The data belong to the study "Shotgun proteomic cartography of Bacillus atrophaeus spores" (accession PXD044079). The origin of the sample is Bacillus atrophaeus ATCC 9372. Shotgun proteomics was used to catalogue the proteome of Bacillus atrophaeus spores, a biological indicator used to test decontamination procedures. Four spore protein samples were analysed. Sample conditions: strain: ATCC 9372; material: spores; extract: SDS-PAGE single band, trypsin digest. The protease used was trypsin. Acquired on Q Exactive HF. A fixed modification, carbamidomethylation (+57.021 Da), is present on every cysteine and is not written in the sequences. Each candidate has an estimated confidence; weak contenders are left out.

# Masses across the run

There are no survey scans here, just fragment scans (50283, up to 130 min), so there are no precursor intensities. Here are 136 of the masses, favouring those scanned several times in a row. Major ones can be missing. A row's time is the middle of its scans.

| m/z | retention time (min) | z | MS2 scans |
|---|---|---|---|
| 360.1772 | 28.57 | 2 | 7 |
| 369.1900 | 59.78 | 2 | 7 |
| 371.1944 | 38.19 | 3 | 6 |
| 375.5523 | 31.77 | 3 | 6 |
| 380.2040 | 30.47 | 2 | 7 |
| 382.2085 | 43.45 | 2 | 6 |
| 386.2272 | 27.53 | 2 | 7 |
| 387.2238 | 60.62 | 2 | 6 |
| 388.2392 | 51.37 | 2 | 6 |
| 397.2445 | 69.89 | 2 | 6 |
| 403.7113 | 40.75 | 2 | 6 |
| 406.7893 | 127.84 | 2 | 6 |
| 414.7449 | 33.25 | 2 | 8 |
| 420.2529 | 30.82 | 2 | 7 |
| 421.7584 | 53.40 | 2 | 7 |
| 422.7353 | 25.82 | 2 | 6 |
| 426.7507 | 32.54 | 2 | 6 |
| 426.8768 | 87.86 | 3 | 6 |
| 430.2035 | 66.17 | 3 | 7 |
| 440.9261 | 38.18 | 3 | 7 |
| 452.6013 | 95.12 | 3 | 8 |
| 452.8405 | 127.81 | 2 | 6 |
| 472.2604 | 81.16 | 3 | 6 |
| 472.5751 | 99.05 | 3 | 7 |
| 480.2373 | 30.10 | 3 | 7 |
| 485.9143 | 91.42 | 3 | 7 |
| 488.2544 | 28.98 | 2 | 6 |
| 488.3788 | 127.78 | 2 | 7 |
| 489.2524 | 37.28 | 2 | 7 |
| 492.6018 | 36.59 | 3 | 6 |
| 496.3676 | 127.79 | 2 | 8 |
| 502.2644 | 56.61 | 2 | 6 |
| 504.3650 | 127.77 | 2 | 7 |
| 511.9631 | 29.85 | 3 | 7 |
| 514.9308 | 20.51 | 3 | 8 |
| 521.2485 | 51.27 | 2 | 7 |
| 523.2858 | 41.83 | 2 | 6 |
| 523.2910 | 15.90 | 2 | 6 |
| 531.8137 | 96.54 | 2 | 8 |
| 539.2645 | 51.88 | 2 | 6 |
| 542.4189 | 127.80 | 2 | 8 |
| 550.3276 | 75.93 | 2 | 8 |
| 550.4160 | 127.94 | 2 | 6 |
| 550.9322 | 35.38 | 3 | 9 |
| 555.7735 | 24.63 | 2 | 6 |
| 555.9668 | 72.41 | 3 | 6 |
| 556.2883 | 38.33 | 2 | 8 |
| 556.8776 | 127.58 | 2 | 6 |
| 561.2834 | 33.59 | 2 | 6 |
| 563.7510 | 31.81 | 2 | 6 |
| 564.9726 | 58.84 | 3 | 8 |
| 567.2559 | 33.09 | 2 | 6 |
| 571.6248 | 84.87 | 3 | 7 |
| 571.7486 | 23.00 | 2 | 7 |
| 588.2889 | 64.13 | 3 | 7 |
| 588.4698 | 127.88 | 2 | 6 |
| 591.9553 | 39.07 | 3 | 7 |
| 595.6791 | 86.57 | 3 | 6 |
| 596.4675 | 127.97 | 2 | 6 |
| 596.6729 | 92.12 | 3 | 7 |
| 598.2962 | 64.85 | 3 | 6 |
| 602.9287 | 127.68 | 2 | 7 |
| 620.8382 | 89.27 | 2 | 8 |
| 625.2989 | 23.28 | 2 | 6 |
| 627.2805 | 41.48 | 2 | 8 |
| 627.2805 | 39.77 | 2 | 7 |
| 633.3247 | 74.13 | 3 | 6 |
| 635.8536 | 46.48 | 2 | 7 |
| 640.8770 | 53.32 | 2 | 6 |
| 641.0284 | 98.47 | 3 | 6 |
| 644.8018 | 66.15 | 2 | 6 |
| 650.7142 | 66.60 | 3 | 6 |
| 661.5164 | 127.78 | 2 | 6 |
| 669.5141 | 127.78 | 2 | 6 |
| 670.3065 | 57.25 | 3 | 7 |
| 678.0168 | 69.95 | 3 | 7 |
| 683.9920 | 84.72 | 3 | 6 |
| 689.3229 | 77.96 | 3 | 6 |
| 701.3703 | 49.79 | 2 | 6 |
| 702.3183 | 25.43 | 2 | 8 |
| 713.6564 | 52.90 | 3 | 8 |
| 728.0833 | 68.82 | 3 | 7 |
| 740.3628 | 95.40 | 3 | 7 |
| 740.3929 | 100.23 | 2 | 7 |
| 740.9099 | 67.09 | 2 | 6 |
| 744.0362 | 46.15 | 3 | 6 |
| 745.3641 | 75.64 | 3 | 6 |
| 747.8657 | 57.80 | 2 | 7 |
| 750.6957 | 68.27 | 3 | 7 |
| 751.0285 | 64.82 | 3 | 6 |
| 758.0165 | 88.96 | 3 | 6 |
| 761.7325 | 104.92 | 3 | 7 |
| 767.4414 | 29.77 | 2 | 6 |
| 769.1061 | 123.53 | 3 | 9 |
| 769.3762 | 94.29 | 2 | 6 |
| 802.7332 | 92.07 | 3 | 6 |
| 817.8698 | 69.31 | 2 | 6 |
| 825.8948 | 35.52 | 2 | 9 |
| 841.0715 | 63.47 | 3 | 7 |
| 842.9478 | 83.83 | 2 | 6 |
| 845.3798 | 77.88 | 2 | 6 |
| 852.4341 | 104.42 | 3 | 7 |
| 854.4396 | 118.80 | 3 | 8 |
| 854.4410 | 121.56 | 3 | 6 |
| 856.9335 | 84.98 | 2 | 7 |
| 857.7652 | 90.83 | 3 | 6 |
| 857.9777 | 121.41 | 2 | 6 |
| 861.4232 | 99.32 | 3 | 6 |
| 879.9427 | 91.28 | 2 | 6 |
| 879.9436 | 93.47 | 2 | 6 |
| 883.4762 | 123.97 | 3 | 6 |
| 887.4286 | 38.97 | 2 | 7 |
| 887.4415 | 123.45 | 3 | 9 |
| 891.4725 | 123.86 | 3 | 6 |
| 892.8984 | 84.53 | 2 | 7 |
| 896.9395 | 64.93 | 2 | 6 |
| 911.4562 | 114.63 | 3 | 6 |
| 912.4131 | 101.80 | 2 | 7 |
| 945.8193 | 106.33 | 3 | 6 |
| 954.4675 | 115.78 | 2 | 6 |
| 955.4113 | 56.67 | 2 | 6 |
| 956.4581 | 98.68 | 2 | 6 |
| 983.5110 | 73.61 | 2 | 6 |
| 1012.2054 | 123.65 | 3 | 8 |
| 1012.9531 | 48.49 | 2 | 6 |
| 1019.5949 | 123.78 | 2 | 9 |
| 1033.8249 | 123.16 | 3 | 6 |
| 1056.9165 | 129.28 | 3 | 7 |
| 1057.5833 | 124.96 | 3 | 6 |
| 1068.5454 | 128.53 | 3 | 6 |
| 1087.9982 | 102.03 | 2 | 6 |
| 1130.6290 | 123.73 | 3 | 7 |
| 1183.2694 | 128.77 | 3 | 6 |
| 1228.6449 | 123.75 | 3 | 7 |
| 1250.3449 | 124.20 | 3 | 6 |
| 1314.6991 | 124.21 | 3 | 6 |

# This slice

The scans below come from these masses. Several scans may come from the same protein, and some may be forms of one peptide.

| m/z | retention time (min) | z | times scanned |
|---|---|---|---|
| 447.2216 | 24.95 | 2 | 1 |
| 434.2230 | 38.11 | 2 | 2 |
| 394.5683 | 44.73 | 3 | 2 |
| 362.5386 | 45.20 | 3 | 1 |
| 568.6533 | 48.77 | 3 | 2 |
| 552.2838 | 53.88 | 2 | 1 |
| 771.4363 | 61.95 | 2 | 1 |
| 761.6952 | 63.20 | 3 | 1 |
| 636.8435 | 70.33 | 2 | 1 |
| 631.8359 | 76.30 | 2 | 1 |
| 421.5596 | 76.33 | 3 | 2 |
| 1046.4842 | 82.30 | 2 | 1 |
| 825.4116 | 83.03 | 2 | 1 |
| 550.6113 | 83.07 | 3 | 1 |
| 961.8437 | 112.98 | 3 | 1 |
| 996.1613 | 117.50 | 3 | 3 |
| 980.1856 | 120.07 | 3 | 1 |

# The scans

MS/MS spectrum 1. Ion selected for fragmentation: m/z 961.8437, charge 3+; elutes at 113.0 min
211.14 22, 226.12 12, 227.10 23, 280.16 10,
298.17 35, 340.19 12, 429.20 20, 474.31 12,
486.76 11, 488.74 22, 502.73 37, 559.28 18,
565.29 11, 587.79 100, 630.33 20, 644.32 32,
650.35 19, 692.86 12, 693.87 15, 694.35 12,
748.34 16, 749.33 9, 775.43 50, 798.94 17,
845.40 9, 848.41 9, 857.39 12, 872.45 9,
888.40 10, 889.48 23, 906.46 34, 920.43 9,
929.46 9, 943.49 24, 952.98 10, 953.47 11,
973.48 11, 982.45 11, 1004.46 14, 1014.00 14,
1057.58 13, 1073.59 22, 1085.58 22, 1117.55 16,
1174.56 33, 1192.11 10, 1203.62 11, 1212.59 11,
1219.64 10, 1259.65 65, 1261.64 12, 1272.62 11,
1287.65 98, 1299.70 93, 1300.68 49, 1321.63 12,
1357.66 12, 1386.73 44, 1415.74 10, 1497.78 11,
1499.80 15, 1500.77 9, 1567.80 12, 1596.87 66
Suggested sequence: SDTRPHYFIGIPISPEIANPIFEAAK
Estimated probability: 90%
Not ruled out: none
Fragment matches: y5 (565.29), y7 (775.43), y8 (889.48), y10 (1073.59), y12 (1299.70), y12++ (650.35), y13 (1386.73), y13++ (693.87), y14 (1499.80), y15 (1596.87), y15++ (798.94), b7 (857.39), b7++ (429.20), b8 (1004.46), b8++ (502.73), b9 (1117.55), b9++ (559.28), b10 (1174.56), b10++ (587.79), b11 (1287.65), b11++ (644.32), b12++ (692.86), b13 (1497.78), y8-NH3 (872.45), y9-NH3 (943.49), b14-NH3 (1567.80), a11 (1259.65), internal IP (211.14), internal PE (227.10), internal PIS-H2O (280.16), internal PIS (298.17), internal PEI (340.19)

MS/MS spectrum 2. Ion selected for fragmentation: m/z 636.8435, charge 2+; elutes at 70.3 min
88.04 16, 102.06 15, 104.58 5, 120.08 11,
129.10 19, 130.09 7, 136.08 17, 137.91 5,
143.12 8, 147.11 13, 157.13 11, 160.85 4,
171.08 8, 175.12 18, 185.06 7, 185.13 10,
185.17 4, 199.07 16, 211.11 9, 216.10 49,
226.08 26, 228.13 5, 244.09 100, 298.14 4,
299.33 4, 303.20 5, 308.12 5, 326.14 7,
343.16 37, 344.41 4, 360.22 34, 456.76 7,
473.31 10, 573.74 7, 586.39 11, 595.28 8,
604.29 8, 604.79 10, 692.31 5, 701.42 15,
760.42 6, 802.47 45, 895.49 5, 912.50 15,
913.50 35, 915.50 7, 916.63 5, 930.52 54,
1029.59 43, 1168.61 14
Suggested sequence: NEVQTDLIGGVK
Estimated probability: 99%
Not ruled out: none
Fragment matches: y1 (147.11), y3 (303.20), y4 (360.22), y5 (473.31), y6 (586.39), y7 (701.42), y8 (802.47), y9 (930.52), y10 (1029.59), b2 (244.09), b3 (343.16), y1-H2O (129.10), y1-NH3 (130.09), y9-H2O (912.50), y9-NH3 (913.50), y9-H2O++ (456.76), b2-H2O (226.08), b3-NH3 (326.14), a2 (216.10), internal VQ (228.13), imm D (88.04), imm E (102.06)

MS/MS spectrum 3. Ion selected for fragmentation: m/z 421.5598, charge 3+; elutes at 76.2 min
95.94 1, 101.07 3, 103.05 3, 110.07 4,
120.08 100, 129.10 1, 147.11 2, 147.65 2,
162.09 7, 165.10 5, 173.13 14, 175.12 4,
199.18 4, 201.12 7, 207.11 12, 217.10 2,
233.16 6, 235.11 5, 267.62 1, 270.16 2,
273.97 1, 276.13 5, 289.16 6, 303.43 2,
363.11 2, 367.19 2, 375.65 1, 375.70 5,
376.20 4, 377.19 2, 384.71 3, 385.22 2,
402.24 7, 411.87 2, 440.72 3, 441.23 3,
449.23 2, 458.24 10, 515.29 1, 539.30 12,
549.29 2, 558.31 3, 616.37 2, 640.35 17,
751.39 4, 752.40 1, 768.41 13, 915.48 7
Suggested sequence: FSLFQTHLNR
Estimated probability: 99%
Not ruled out: none
Fragment matches: y1 (175.12), y2 (289.16), y3 (402.24), y4 (539.30), y4++ (270.16), y5 (640.35), y6 (768.41), y6++ (384.71), y7 (915.48), y7++ (458.24), y9++ (558.31), b2 (235.11), y3-NH3 (385.22), y6-NH3 (751.39), y6-H2O++ (375.70), y6-NH3++ (376.20), y7-H2O++ (449.23), y9-H2O++ (549.29), b2-H2O (217.10), a2 (207.11), internal SL-CO (173.13), internal SL (201.12), internal FQ (276.13), imm Q (101.07), imm H (110.07), imm F (120.08)

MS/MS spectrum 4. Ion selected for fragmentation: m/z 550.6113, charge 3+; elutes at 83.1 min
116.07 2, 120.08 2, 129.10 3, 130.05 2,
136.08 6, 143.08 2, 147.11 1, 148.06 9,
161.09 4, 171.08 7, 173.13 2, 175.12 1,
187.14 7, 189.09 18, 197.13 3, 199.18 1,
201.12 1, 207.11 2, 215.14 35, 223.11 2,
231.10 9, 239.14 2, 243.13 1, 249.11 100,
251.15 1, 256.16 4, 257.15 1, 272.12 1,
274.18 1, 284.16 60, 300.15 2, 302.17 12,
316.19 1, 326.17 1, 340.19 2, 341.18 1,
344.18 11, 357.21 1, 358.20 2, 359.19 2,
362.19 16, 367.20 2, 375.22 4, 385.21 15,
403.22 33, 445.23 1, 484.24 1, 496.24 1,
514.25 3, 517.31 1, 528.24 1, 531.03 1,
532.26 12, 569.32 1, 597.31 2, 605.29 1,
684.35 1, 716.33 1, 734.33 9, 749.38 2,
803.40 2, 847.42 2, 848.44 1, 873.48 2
Suggested sequence: SPKYEEIAQFHLST
Estimated probability: 60%
Not ruled out: none
Fragment matches: y7 (803.40), b5 (605.29), b6 (734.33), b7 (847.42), y2-H2O (189.09), y3-H2O (302.17), b6-H2O (716.33), imm F (120.08), imm Y (136.08)

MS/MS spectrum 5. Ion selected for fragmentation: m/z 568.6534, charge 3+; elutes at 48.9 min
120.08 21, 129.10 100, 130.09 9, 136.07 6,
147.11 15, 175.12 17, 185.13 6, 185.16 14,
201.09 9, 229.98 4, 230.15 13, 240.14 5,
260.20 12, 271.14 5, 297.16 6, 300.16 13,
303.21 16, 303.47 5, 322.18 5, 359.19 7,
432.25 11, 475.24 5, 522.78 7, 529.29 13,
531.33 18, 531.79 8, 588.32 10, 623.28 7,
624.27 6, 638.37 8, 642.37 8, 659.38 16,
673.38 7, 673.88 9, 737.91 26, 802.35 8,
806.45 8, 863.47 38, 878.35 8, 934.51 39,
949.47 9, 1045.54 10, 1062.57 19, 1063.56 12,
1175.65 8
Suggested sequence: TKEAVLQAGFQVEKR
Estimated probability: 99%
Not ruled out: none
Fragment matches: y1 (175.12), y2 (303.21), y3 (432.25), y4 (531.33), y5 (659.38), y6 (806.45), y7 (863.47), y8 (934.51), y9 (1062.57), y9++ (531.79), y10 (1175.65), y10++ (588.32), y12++ (673.38), y13++ (737.91), b2 (230.15), b3 (359.19), b5 (529.29), b6 (642.37), y9-NH3 (1045.54), y9-H2O++ (522.78), internal EA (201.09), internal EAV (300.16), imm F (120.08), y12++ iso1 (673.88)

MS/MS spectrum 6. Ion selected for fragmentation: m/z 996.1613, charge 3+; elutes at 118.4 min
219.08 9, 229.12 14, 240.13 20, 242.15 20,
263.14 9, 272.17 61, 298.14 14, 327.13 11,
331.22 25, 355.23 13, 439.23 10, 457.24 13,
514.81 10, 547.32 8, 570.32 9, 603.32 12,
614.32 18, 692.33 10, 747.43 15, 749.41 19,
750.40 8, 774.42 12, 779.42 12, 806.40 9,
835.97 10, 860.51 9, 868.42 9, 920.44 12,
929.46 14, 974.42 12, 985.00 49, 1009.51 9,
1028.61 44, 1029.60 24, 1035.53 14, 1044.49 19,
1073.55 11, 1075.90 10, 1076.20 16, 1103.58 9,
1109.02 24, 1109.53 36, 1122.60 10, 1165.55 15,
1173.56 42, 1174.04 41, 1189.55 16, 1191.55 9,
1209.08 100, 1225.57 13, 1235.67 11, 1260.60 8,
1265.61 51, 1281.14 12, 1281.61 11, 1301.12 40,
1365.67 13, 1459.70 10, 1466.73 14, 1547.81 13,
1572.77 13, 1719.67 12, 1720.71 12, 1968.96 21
Suggested sequence: GSLQAIAEETETFSVQFGNIDVFGDRR
Estimated probability: 90%
Not ruled out: none
Fragment matches: y2 (331.22), y6 (749.41), y16++ (929.46), y18++ (1044.49), y19++ (1109.02), y20++ (1173.56), y21++ (1209.08), y22++ (1265.61), y23++ (1301.12), b5 (457.24), b6 (570.32), y9-H2O (1073.55), y17-H2O (1968.96), y17-H2O++ (985.00), b3-H2O (240.13), b5-H2O (439.23)

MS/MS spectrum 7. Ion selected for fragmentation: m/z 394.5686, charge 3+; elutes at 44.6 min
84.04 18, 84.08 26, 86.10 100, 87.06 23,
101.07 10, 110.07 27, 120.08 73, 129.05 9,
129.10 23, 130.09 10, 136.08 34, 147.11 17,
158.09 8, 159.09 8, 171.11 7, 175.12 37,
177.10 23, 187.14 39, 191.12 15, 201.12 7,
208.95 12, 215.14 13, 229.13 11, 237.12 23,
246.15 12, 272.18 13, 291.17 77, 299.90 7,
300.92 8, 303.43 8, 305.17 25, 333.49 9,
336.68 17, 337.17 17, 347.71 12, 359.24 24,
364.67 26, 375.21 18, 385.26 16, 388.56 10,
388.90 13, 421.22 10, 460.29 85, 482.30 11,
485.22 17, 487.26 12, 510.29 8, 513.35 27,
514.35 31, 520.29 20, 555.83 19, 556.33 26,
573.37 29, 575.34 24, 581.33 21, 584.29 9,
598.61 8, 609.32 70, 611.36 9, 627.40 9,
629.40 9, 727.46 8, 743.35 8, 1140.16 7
Suggested sequence: AFRPHLTLAR
Estimated probability: 99%
Not ruled out: none
Fragment matches: y1 (175.12), y2 (246.15), y3 (359.24), y4 (460.29), y5 (573.37), y8++ (482.30), y9++ (555.83), b3 (375.21), b5 (609.32), b5++ (305.17), y1-NH3 (158.09), y2-NH3 (229.13), a2 (191.12), a5 (581.33), precursor-H2O+++ (388.56), internal LT-CO (187.14), internal LT (215.14), imm L/I (86.10), imm H (110.07), imm F (120.08), precursor-H2O+++ iso1 (388.90)

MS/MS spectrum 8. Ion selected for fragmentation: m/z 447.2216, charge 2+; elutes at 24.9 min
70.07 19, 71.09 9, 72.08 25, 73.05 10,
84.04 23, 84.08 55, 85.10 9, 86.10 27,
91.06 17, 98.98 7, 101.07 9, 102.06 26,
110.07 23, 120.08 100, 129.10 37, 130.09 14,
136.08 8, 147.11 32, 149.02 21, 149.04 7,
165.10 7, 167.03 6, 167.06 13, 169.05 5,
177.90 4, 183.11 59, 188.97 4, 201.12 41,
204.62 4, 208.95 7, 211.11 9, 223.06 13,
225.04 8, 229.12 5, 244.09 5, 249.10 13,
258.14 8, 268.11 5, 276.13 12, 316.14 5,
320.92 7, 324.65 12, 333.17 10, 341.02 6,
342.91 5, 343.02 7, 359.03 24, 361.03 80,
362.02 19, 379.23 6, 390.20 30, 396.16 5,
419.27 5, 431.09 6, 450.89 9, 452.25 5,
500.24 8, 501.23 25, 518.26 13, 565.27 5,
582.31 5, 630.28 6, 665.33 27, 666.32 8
Suggested sequence: EVFQNEK
Estimated probability: 70%
Not ruled out: none
Fragment matches: y1 (147.11), y3 (390.20), y4 (518.26), y5 (665.33), y5++ (333.17), b2 (229.12), y1-H2O (129.10), y1-NH3 (130.09), y2-H2O (258.14), y4-H2O (500.24), y4-NH3 (501.23), y5-NH3++ (324.65), b2-H2O (211.11), a1 (102.06), a2 (201.12), imm V (72.08), imm E-H2O (84.04), imm K-NH3 (84.08), imm Q (101.07), imm F (120.08)

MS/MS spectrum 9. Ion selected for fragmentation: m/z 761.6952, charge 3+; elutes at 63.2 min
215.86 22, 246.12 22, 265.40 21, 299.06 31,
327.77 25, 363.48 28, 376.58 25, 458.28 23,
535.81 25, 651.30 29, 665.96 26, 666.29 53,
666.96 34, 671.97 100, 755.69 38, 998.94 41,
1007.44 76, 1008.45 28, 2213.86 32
Suggested sequence: unknown

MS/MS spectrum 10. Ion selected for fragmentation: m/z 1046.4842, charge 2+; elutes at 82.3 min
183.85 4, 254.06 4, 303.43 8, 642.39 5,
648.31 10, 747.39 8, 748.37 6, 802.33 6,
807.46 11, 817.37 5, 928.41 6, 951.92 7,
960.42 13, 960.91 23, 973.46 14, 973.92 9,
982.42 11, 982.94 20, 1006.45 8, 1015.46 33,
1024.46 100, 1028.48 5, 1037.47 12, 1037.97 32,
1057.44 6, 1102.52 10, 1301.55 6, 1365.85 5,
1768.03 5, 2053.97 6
Suggested sequence: no reliable match

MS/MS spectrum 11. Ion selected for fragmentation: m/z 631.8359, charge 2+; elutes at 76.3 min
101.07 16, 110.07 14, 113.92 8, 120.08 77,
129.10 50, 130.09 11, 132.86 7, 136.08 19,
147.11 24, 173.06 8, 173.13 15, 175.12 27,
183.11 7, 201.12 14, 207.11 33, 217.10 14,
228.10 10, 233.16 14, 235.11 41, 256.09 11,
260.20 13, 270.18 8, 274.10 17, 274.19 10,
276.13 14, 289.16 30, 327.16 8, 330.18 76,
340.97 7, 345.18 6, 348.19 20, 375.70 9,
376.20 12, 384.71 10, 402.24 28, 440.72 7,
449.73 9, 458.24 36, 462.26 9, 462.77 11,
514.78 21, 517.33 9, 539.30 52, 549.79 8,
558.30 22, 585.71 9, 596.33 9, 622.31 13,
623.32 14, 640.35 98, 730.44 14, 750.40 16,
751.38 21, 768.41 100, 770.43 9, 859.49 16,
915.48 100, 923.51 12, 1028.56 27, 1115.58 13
Same neutral mass as scan 3, in a different charge state and at about the same time. The peaks in common include scan 3's y3, y4, y5, y6, y6++, y7, y7++ and y9++.
Suggested sequence: FSLFQTHLNR
Estimated probability: 99%
Not ruled out: none
Fragment matches: y1 (175.12), y2 (289.16), y3 (402.24), y4 (539.30), y5 (640.35), y6 (768.41), y6++ (384.71), y7 (915.48), y7++ (458.24), y8 (1028.56), y8++ (514.78), y9 (1115.58), y9++ (558.30), b2 (235.11), b3 (348.19), b5 (623.32), y6-H2O (750.40), y6-NH3 (751.38), y6-H2O++ (375.70), y6-NH3++ (376.20), y7-NH3++ (449.73), y9-NH3++ (549.79), b2-H2O (217.10), b3-H2O (330.18), a2 (207.11), internal SL-CO (173.13), internal SL-H2O (183.11), internal SL (201.12), internal FQ (276.13), imm Q (101.07), imm H (110.07), imm F (120.08)

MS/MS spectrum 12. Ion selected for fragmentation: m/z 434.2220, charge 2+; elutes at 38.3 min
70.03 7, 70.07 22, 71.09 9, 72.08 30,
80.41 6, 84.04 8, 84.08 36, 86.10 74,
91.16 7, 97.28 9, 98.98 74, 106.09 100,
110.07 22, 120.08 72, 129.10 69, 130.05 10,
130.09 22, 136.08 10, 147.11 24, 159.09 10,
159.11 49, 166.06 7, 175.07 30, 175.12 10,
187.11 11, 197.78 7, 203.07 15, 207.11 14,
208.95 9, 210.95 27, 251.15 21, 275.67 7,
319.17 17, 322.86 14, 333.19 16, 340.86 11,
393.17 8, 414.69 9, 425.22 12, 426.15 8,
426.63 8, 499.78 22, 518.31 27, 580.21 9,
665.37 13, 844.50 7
Suggested sequence: DSFGWKK
Estimated probability: 30%
Not ruled out: none
Fragment matches: y1 (147.11), y4 (518.31), y5 (665.37), y5++ (333.19), b2 (203.07), y1-H2O (129.10), y1-NH3 (130.09), a2 (175.07), precursor-H2O++ (425.22), imm K-NH3 (84.08), imm F (120.08), imm W (159.09)

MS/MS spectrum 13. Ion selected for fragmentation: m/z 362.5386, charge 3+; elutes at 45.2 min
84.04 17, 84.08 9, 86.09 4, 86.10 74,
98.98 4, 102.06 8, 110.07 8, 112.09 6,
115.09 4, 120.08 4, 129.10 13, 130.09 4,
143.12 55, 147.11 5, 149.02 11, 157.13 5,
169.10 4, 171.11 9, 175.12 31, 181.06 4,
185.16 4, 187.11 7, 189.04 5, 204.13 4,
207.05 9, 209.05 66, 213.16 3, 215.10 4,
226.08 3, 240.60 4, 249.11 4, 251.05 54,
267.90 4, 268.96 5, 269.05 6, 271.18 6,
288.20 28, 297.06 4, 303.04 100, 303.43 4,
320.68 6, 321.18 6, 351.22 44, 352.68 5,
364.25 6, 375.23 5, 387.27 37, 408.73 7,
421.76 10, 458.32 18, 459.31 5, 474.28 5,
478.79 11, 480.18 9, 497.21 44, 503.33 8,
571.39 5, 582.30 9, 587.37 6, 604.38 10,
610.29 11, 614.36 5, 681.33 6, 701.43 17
Suggested sequence: ENDRLAVLR
Estimated probability: 90%
Not ruled out: none
Fragment matches: y1 (175.12), y2 (288.20), y3 (387.27), y5 (571.39), y6++ (364.25), y7++ (421.76), y8++ (478.79), y2-NH3 (271.18), b2-H2O (226.08), b4-H2O (497.21), b4-H2O++ (249.11), b5-H2O (610.29), b6-H2O (681.33), a1 (102.06), imm E-H2O (84.04), imm L/I (86.10), imm R-NH3 (112.09)
Likely interfering peptide: GIVDPTKVTR, charge 3, m/z 362.55; its peaks: b2 (171.11), y3 (375.23), y4 (503.33), y5 (604.38), y6 (701.43)

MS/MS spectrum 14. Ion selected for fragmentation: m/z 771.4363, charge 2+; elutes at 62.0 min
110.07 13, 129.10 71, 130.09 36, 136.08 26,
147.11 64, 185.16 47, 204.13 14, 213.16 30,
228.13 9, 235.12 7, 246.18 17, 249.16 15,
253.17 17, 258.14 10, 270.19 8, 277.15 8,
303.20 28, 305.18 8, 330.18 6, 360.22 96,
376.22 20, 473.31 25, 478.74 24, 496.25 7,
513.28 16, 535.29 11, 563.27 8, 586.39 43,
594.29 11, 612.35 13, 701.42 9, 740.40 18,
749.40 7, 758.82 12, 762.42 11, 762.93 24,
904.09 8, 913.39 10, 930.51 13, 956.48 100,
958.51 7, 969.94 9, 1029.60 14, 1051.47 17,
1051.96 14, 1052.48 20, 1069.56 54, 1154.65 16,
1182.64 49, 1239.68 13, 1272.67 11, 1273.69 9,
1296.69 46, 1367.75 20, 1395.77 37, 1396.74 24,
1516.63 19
Compared with scan 2, the neutral mass is about 269.19 Da heavier. Recurring here: scan 2's y1, y3, y4, y5, y6, y7 and y10. Shifted by that mass: scan 2's b2 to 513.28 (b4 here), b3 to 612.35 (b5 here).
Suggested sequence: IRNEVQTDLIGGVK
Estimated probability: 99%
Not ruled out: none
Fragment matches: y1 (147.11), y2 (246.18), y3 (303.20), y4 (360.22), y5 (473.31), y6 (586.39), y7 (701.42), y10 (1029.60), y12 (1272.67), b2 (270.19), b4 (513.28), b5 (612.35), b6 (740.40), b8 (956.48), b8++ (478.74), b9 (1069.56), b9++ (535.29), b10 (1182.64), b11 (1239.68), b12 (1296.69), b13 (1395.77), y1-H2O (129.10), y1-NH3 (130.09), b2-NH3 (253.17), b4-NH3 (496.25), a10 (1154.65), precursor-H2O++ (762.42), precursor-NH3++ (762.93), internal VQ (228.13)

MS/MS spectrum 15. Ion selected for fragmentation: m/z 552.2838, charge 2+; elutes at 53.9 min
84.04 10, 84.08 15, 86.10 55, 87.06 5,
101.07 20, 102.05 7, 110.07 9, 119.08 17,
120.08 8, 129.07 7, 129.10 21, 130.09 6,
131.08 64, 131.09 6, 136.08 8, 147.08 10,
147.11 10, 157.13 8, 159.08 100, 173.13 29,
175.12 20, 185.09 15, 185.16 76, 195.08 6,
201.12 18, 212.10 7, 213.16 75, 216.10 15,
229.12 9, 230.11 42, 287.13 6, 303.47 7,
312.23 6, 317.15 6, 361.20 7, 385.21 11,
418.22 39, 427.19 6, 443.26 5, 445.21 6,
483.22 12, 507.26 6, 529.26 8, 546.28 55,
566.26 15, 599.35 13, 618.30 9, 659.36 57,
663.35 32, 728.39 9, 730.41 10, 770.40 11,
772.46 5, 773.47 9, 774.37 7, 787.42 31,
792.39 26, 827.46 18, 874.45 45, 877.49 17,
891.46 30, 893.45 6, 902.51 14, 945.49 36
Suggested sequence: SAASQIQGWR
Estimated probability: 99%
Not ruled out: none
Fragment matches: y1 (175.12), y2 (361.20), y3 (418.22), y4 (546.28), y5 (659.36), y6 (787.42), y7 (874.45), y8 (945.49), b2 (159.08), b3 (230.11), b4 (317.15), y4-NH3 (529.26), y6-NH3 (770.40), b3-H2O (212.10), b5-H2O (427.19), a2 (131.08), internal SQ (216.10), internal ASQ (287.13), imm Q-NH3 (84.04), imm L/I (86.10), imm Q (101.07)
Likely interfering peptide: VLVEGVNM[+15.9949]VK, charge 2, m/z 552.31; its peaks: y1 (147.11), b2 (213.16), b3 (312.23), y4 (507.26), y6 (663.35), y7 (792.39), y8 (891.46)

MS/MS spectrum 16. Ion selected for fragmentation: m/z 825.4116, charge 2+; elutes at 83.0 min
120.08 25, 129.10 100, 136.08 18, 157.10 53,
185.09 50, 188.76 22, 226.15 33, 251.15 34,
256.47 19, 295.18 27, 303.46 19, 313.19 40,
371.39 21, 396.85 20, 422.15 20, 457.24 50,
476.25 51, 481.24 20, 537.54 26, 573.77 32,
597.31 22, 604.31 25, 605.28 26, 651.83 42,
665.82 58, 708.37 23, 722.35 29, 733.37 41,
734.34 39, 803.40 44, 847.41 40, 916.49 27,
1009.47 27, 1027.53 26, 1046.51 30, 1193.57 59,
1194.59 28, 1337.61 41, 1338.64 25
Suggested sequence: SPKYEEIAQFHLST
Estimated probability: 99%
Not ruled out: none
Fragment matches: y4 (457.24), y5 (604.31), y7 (803.40), y8 (916.49), y11 (1337.61), y12++ (733.37), b2 (185.09), b3 (313.19), b4 (476.25), b5 (605.28), b6 (734.34), b7 (847.41), b9 (1046.51), b10 (1193.57), b10++ (597.31), b11++ (665.82), y9-H2O (1027.53), b3-H2O (295.18), a2 (157.10), internal PK (226.15), internal HL (251.15), internal YEE (422.15), imm F (120.08), imm Y (136.08)

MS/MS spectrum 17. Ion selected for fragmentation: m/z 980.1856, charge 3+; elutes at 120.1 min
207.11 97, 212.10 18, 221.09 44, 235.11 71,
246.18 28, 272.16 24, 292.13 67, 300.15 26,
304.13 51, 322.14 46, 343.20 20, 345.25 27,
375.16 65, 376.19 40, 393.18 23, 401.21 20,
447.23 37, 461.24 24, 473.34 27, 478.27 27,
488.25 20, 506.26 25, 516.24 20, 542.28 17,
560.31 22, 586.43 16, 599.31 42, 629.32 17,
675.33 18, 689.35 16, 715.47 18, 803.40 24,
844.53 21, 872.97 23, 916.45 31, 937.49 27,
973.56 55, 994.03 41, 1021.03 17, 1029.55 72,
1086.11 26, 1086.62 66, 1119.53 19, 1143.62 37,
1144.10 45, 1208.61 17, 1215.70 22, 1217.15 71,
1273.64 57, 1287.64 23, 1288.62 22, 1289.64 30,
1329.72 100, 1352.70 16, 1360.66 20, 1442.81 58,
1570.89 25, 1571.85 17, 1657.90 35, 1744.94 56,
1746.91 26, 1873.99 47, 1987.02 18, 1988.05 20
Suggested sequence: YASALFDIALESSQINEIEEELKVVK
Estimated probability: 99%
Not ruled out: none
Fragment matches: y2 (246.18), y3 (345.25), y4 (473.34), y5 (586.43), y6 (715.47), y7 (844.53), y8 (973.56), y10 (1215.70), y11 (1329.72), y12 (1442.81), y13 (1570.89), y14 (1657.90), y15 (1744.94), y15++ (872.97), y16 (1873.99), y16++ (937.49), y17++ (994.03), y18++ (1029.55), y19++ (1086.11), y20++ (1143.62), y21++ (1217.15), y24++ (1352.70), b2 (235.11), b3 (322.14), b4 (393.18), b5 (506.26), y8-H2O++ (478.27), y18-NH3++ (1021.03), y21-NH3++ (1208.61), b3-H2O (304.13), b4-H2O (375.16), b5-H2O (488.25), b23-H2O++ (1288.62), a2 (207.11), internal SAL (272.16), internal DIA (300.15), internal ASAL (343.20), internal LFD (376.19), internal ALFD (447.23)
Likely interfering peptide: ILELMAAVDEYIPTPER, charge 2, m/z 980.51; its peaks: y3 (401.21), y5 (599.31), y9 (1119.53), y11 (1289.64)

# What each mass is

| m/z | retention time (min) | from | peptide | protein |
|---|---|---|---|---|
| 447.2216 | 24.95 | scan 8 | EVFQNEK (uncertain) | atpH, if the peptide is right |
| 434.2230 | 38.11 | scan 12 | DSFGWKK (only a guess) | EcsC family protein (A0ABN3ZGD1), if the peptide is right |
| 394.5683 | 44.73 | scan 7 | AFRPHLTLAR | RNA 2',3'-cyclic phosphodiesterase (A0ABN3ZGZ5) |
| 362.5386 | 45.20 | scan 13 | ENDRLAVLR | RNA 2',3'-cyclic phosphodiesterase (A0ABN3ZGZ5) |
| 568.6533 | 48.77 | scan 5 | TKEAVLQAGFQVEKR | RNA 2',3'-cyclic phosphodiesterase (A0ABN3ZGZ5) |
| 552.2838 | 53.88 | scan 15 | SAASQIQGWR | EcsC family protein (A0ABN3ZGD1) |
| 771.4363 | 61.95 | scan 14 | IRNEVQTDLIGGVK | atpH |
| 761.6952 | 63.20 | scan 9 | not assigned | - |
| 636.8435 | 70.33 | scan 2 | NEVQTDLIGGVK | atpH |
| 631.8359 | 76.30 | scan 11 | FSLFQTHLNR | RNA 2',3'-cyclic phosphodiesterase (A0ABN3ZGZ5) |
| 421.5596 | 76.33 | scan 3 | FSLFQTHLNR | RNA 2',3'-cyclic phosphodiesterase (A0ABN3ZGZ5) |
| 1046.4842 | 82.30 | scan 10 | not assigned | - |
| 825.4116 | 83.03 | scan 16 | SPKYEEIAQFHLST | RNA 2',3'-cyclic phosphodiesterase (A0ABN3ZGZ5) |
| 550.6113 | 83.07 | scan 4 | SPKYEEIAQFHLST (uncertain) | RNA 2',3'-cyclic phosphodiesterase (A0ABN3ZGZ5), if the peptide is right |
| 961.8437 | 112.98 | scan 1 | SDTRPHYFIGIPISPEIANPIFEAAK | RNA 2',3'-cyclic phosphodiesterase (A0ABN3ZGZ5) |
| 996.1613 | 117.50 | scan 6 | GSLQAIAEETETFSVQFGNIDVFGDRR | RNA 2',3'-cyclic phosphodiesterase (A0ABN3ZGZ5) |
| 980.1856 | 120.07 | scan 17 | YASALFDIALESSQINEIEEELKVVK | atpH |

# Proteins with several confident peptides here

- Scans 1, 3, 5, 6, 7, 11, 13 and 16: 7 peptides of RNA 2',3'-cyclic phosphodiesterase (BATR1942_12785, A0ABN3ZGZ5). These scans cover residues 2-27, 63-89, 100-108, 111-135 and 161-184 of its 184 residues. Scan 4 may belong here too.
- Scans 2, 14 and 17: 3 peptides of ATP synthase subunit delta (atpH, A0ABN3ZEQ1). These scans cover residues 10-35 and 140-153 of its 181 residues. Scan 8 may belong here too.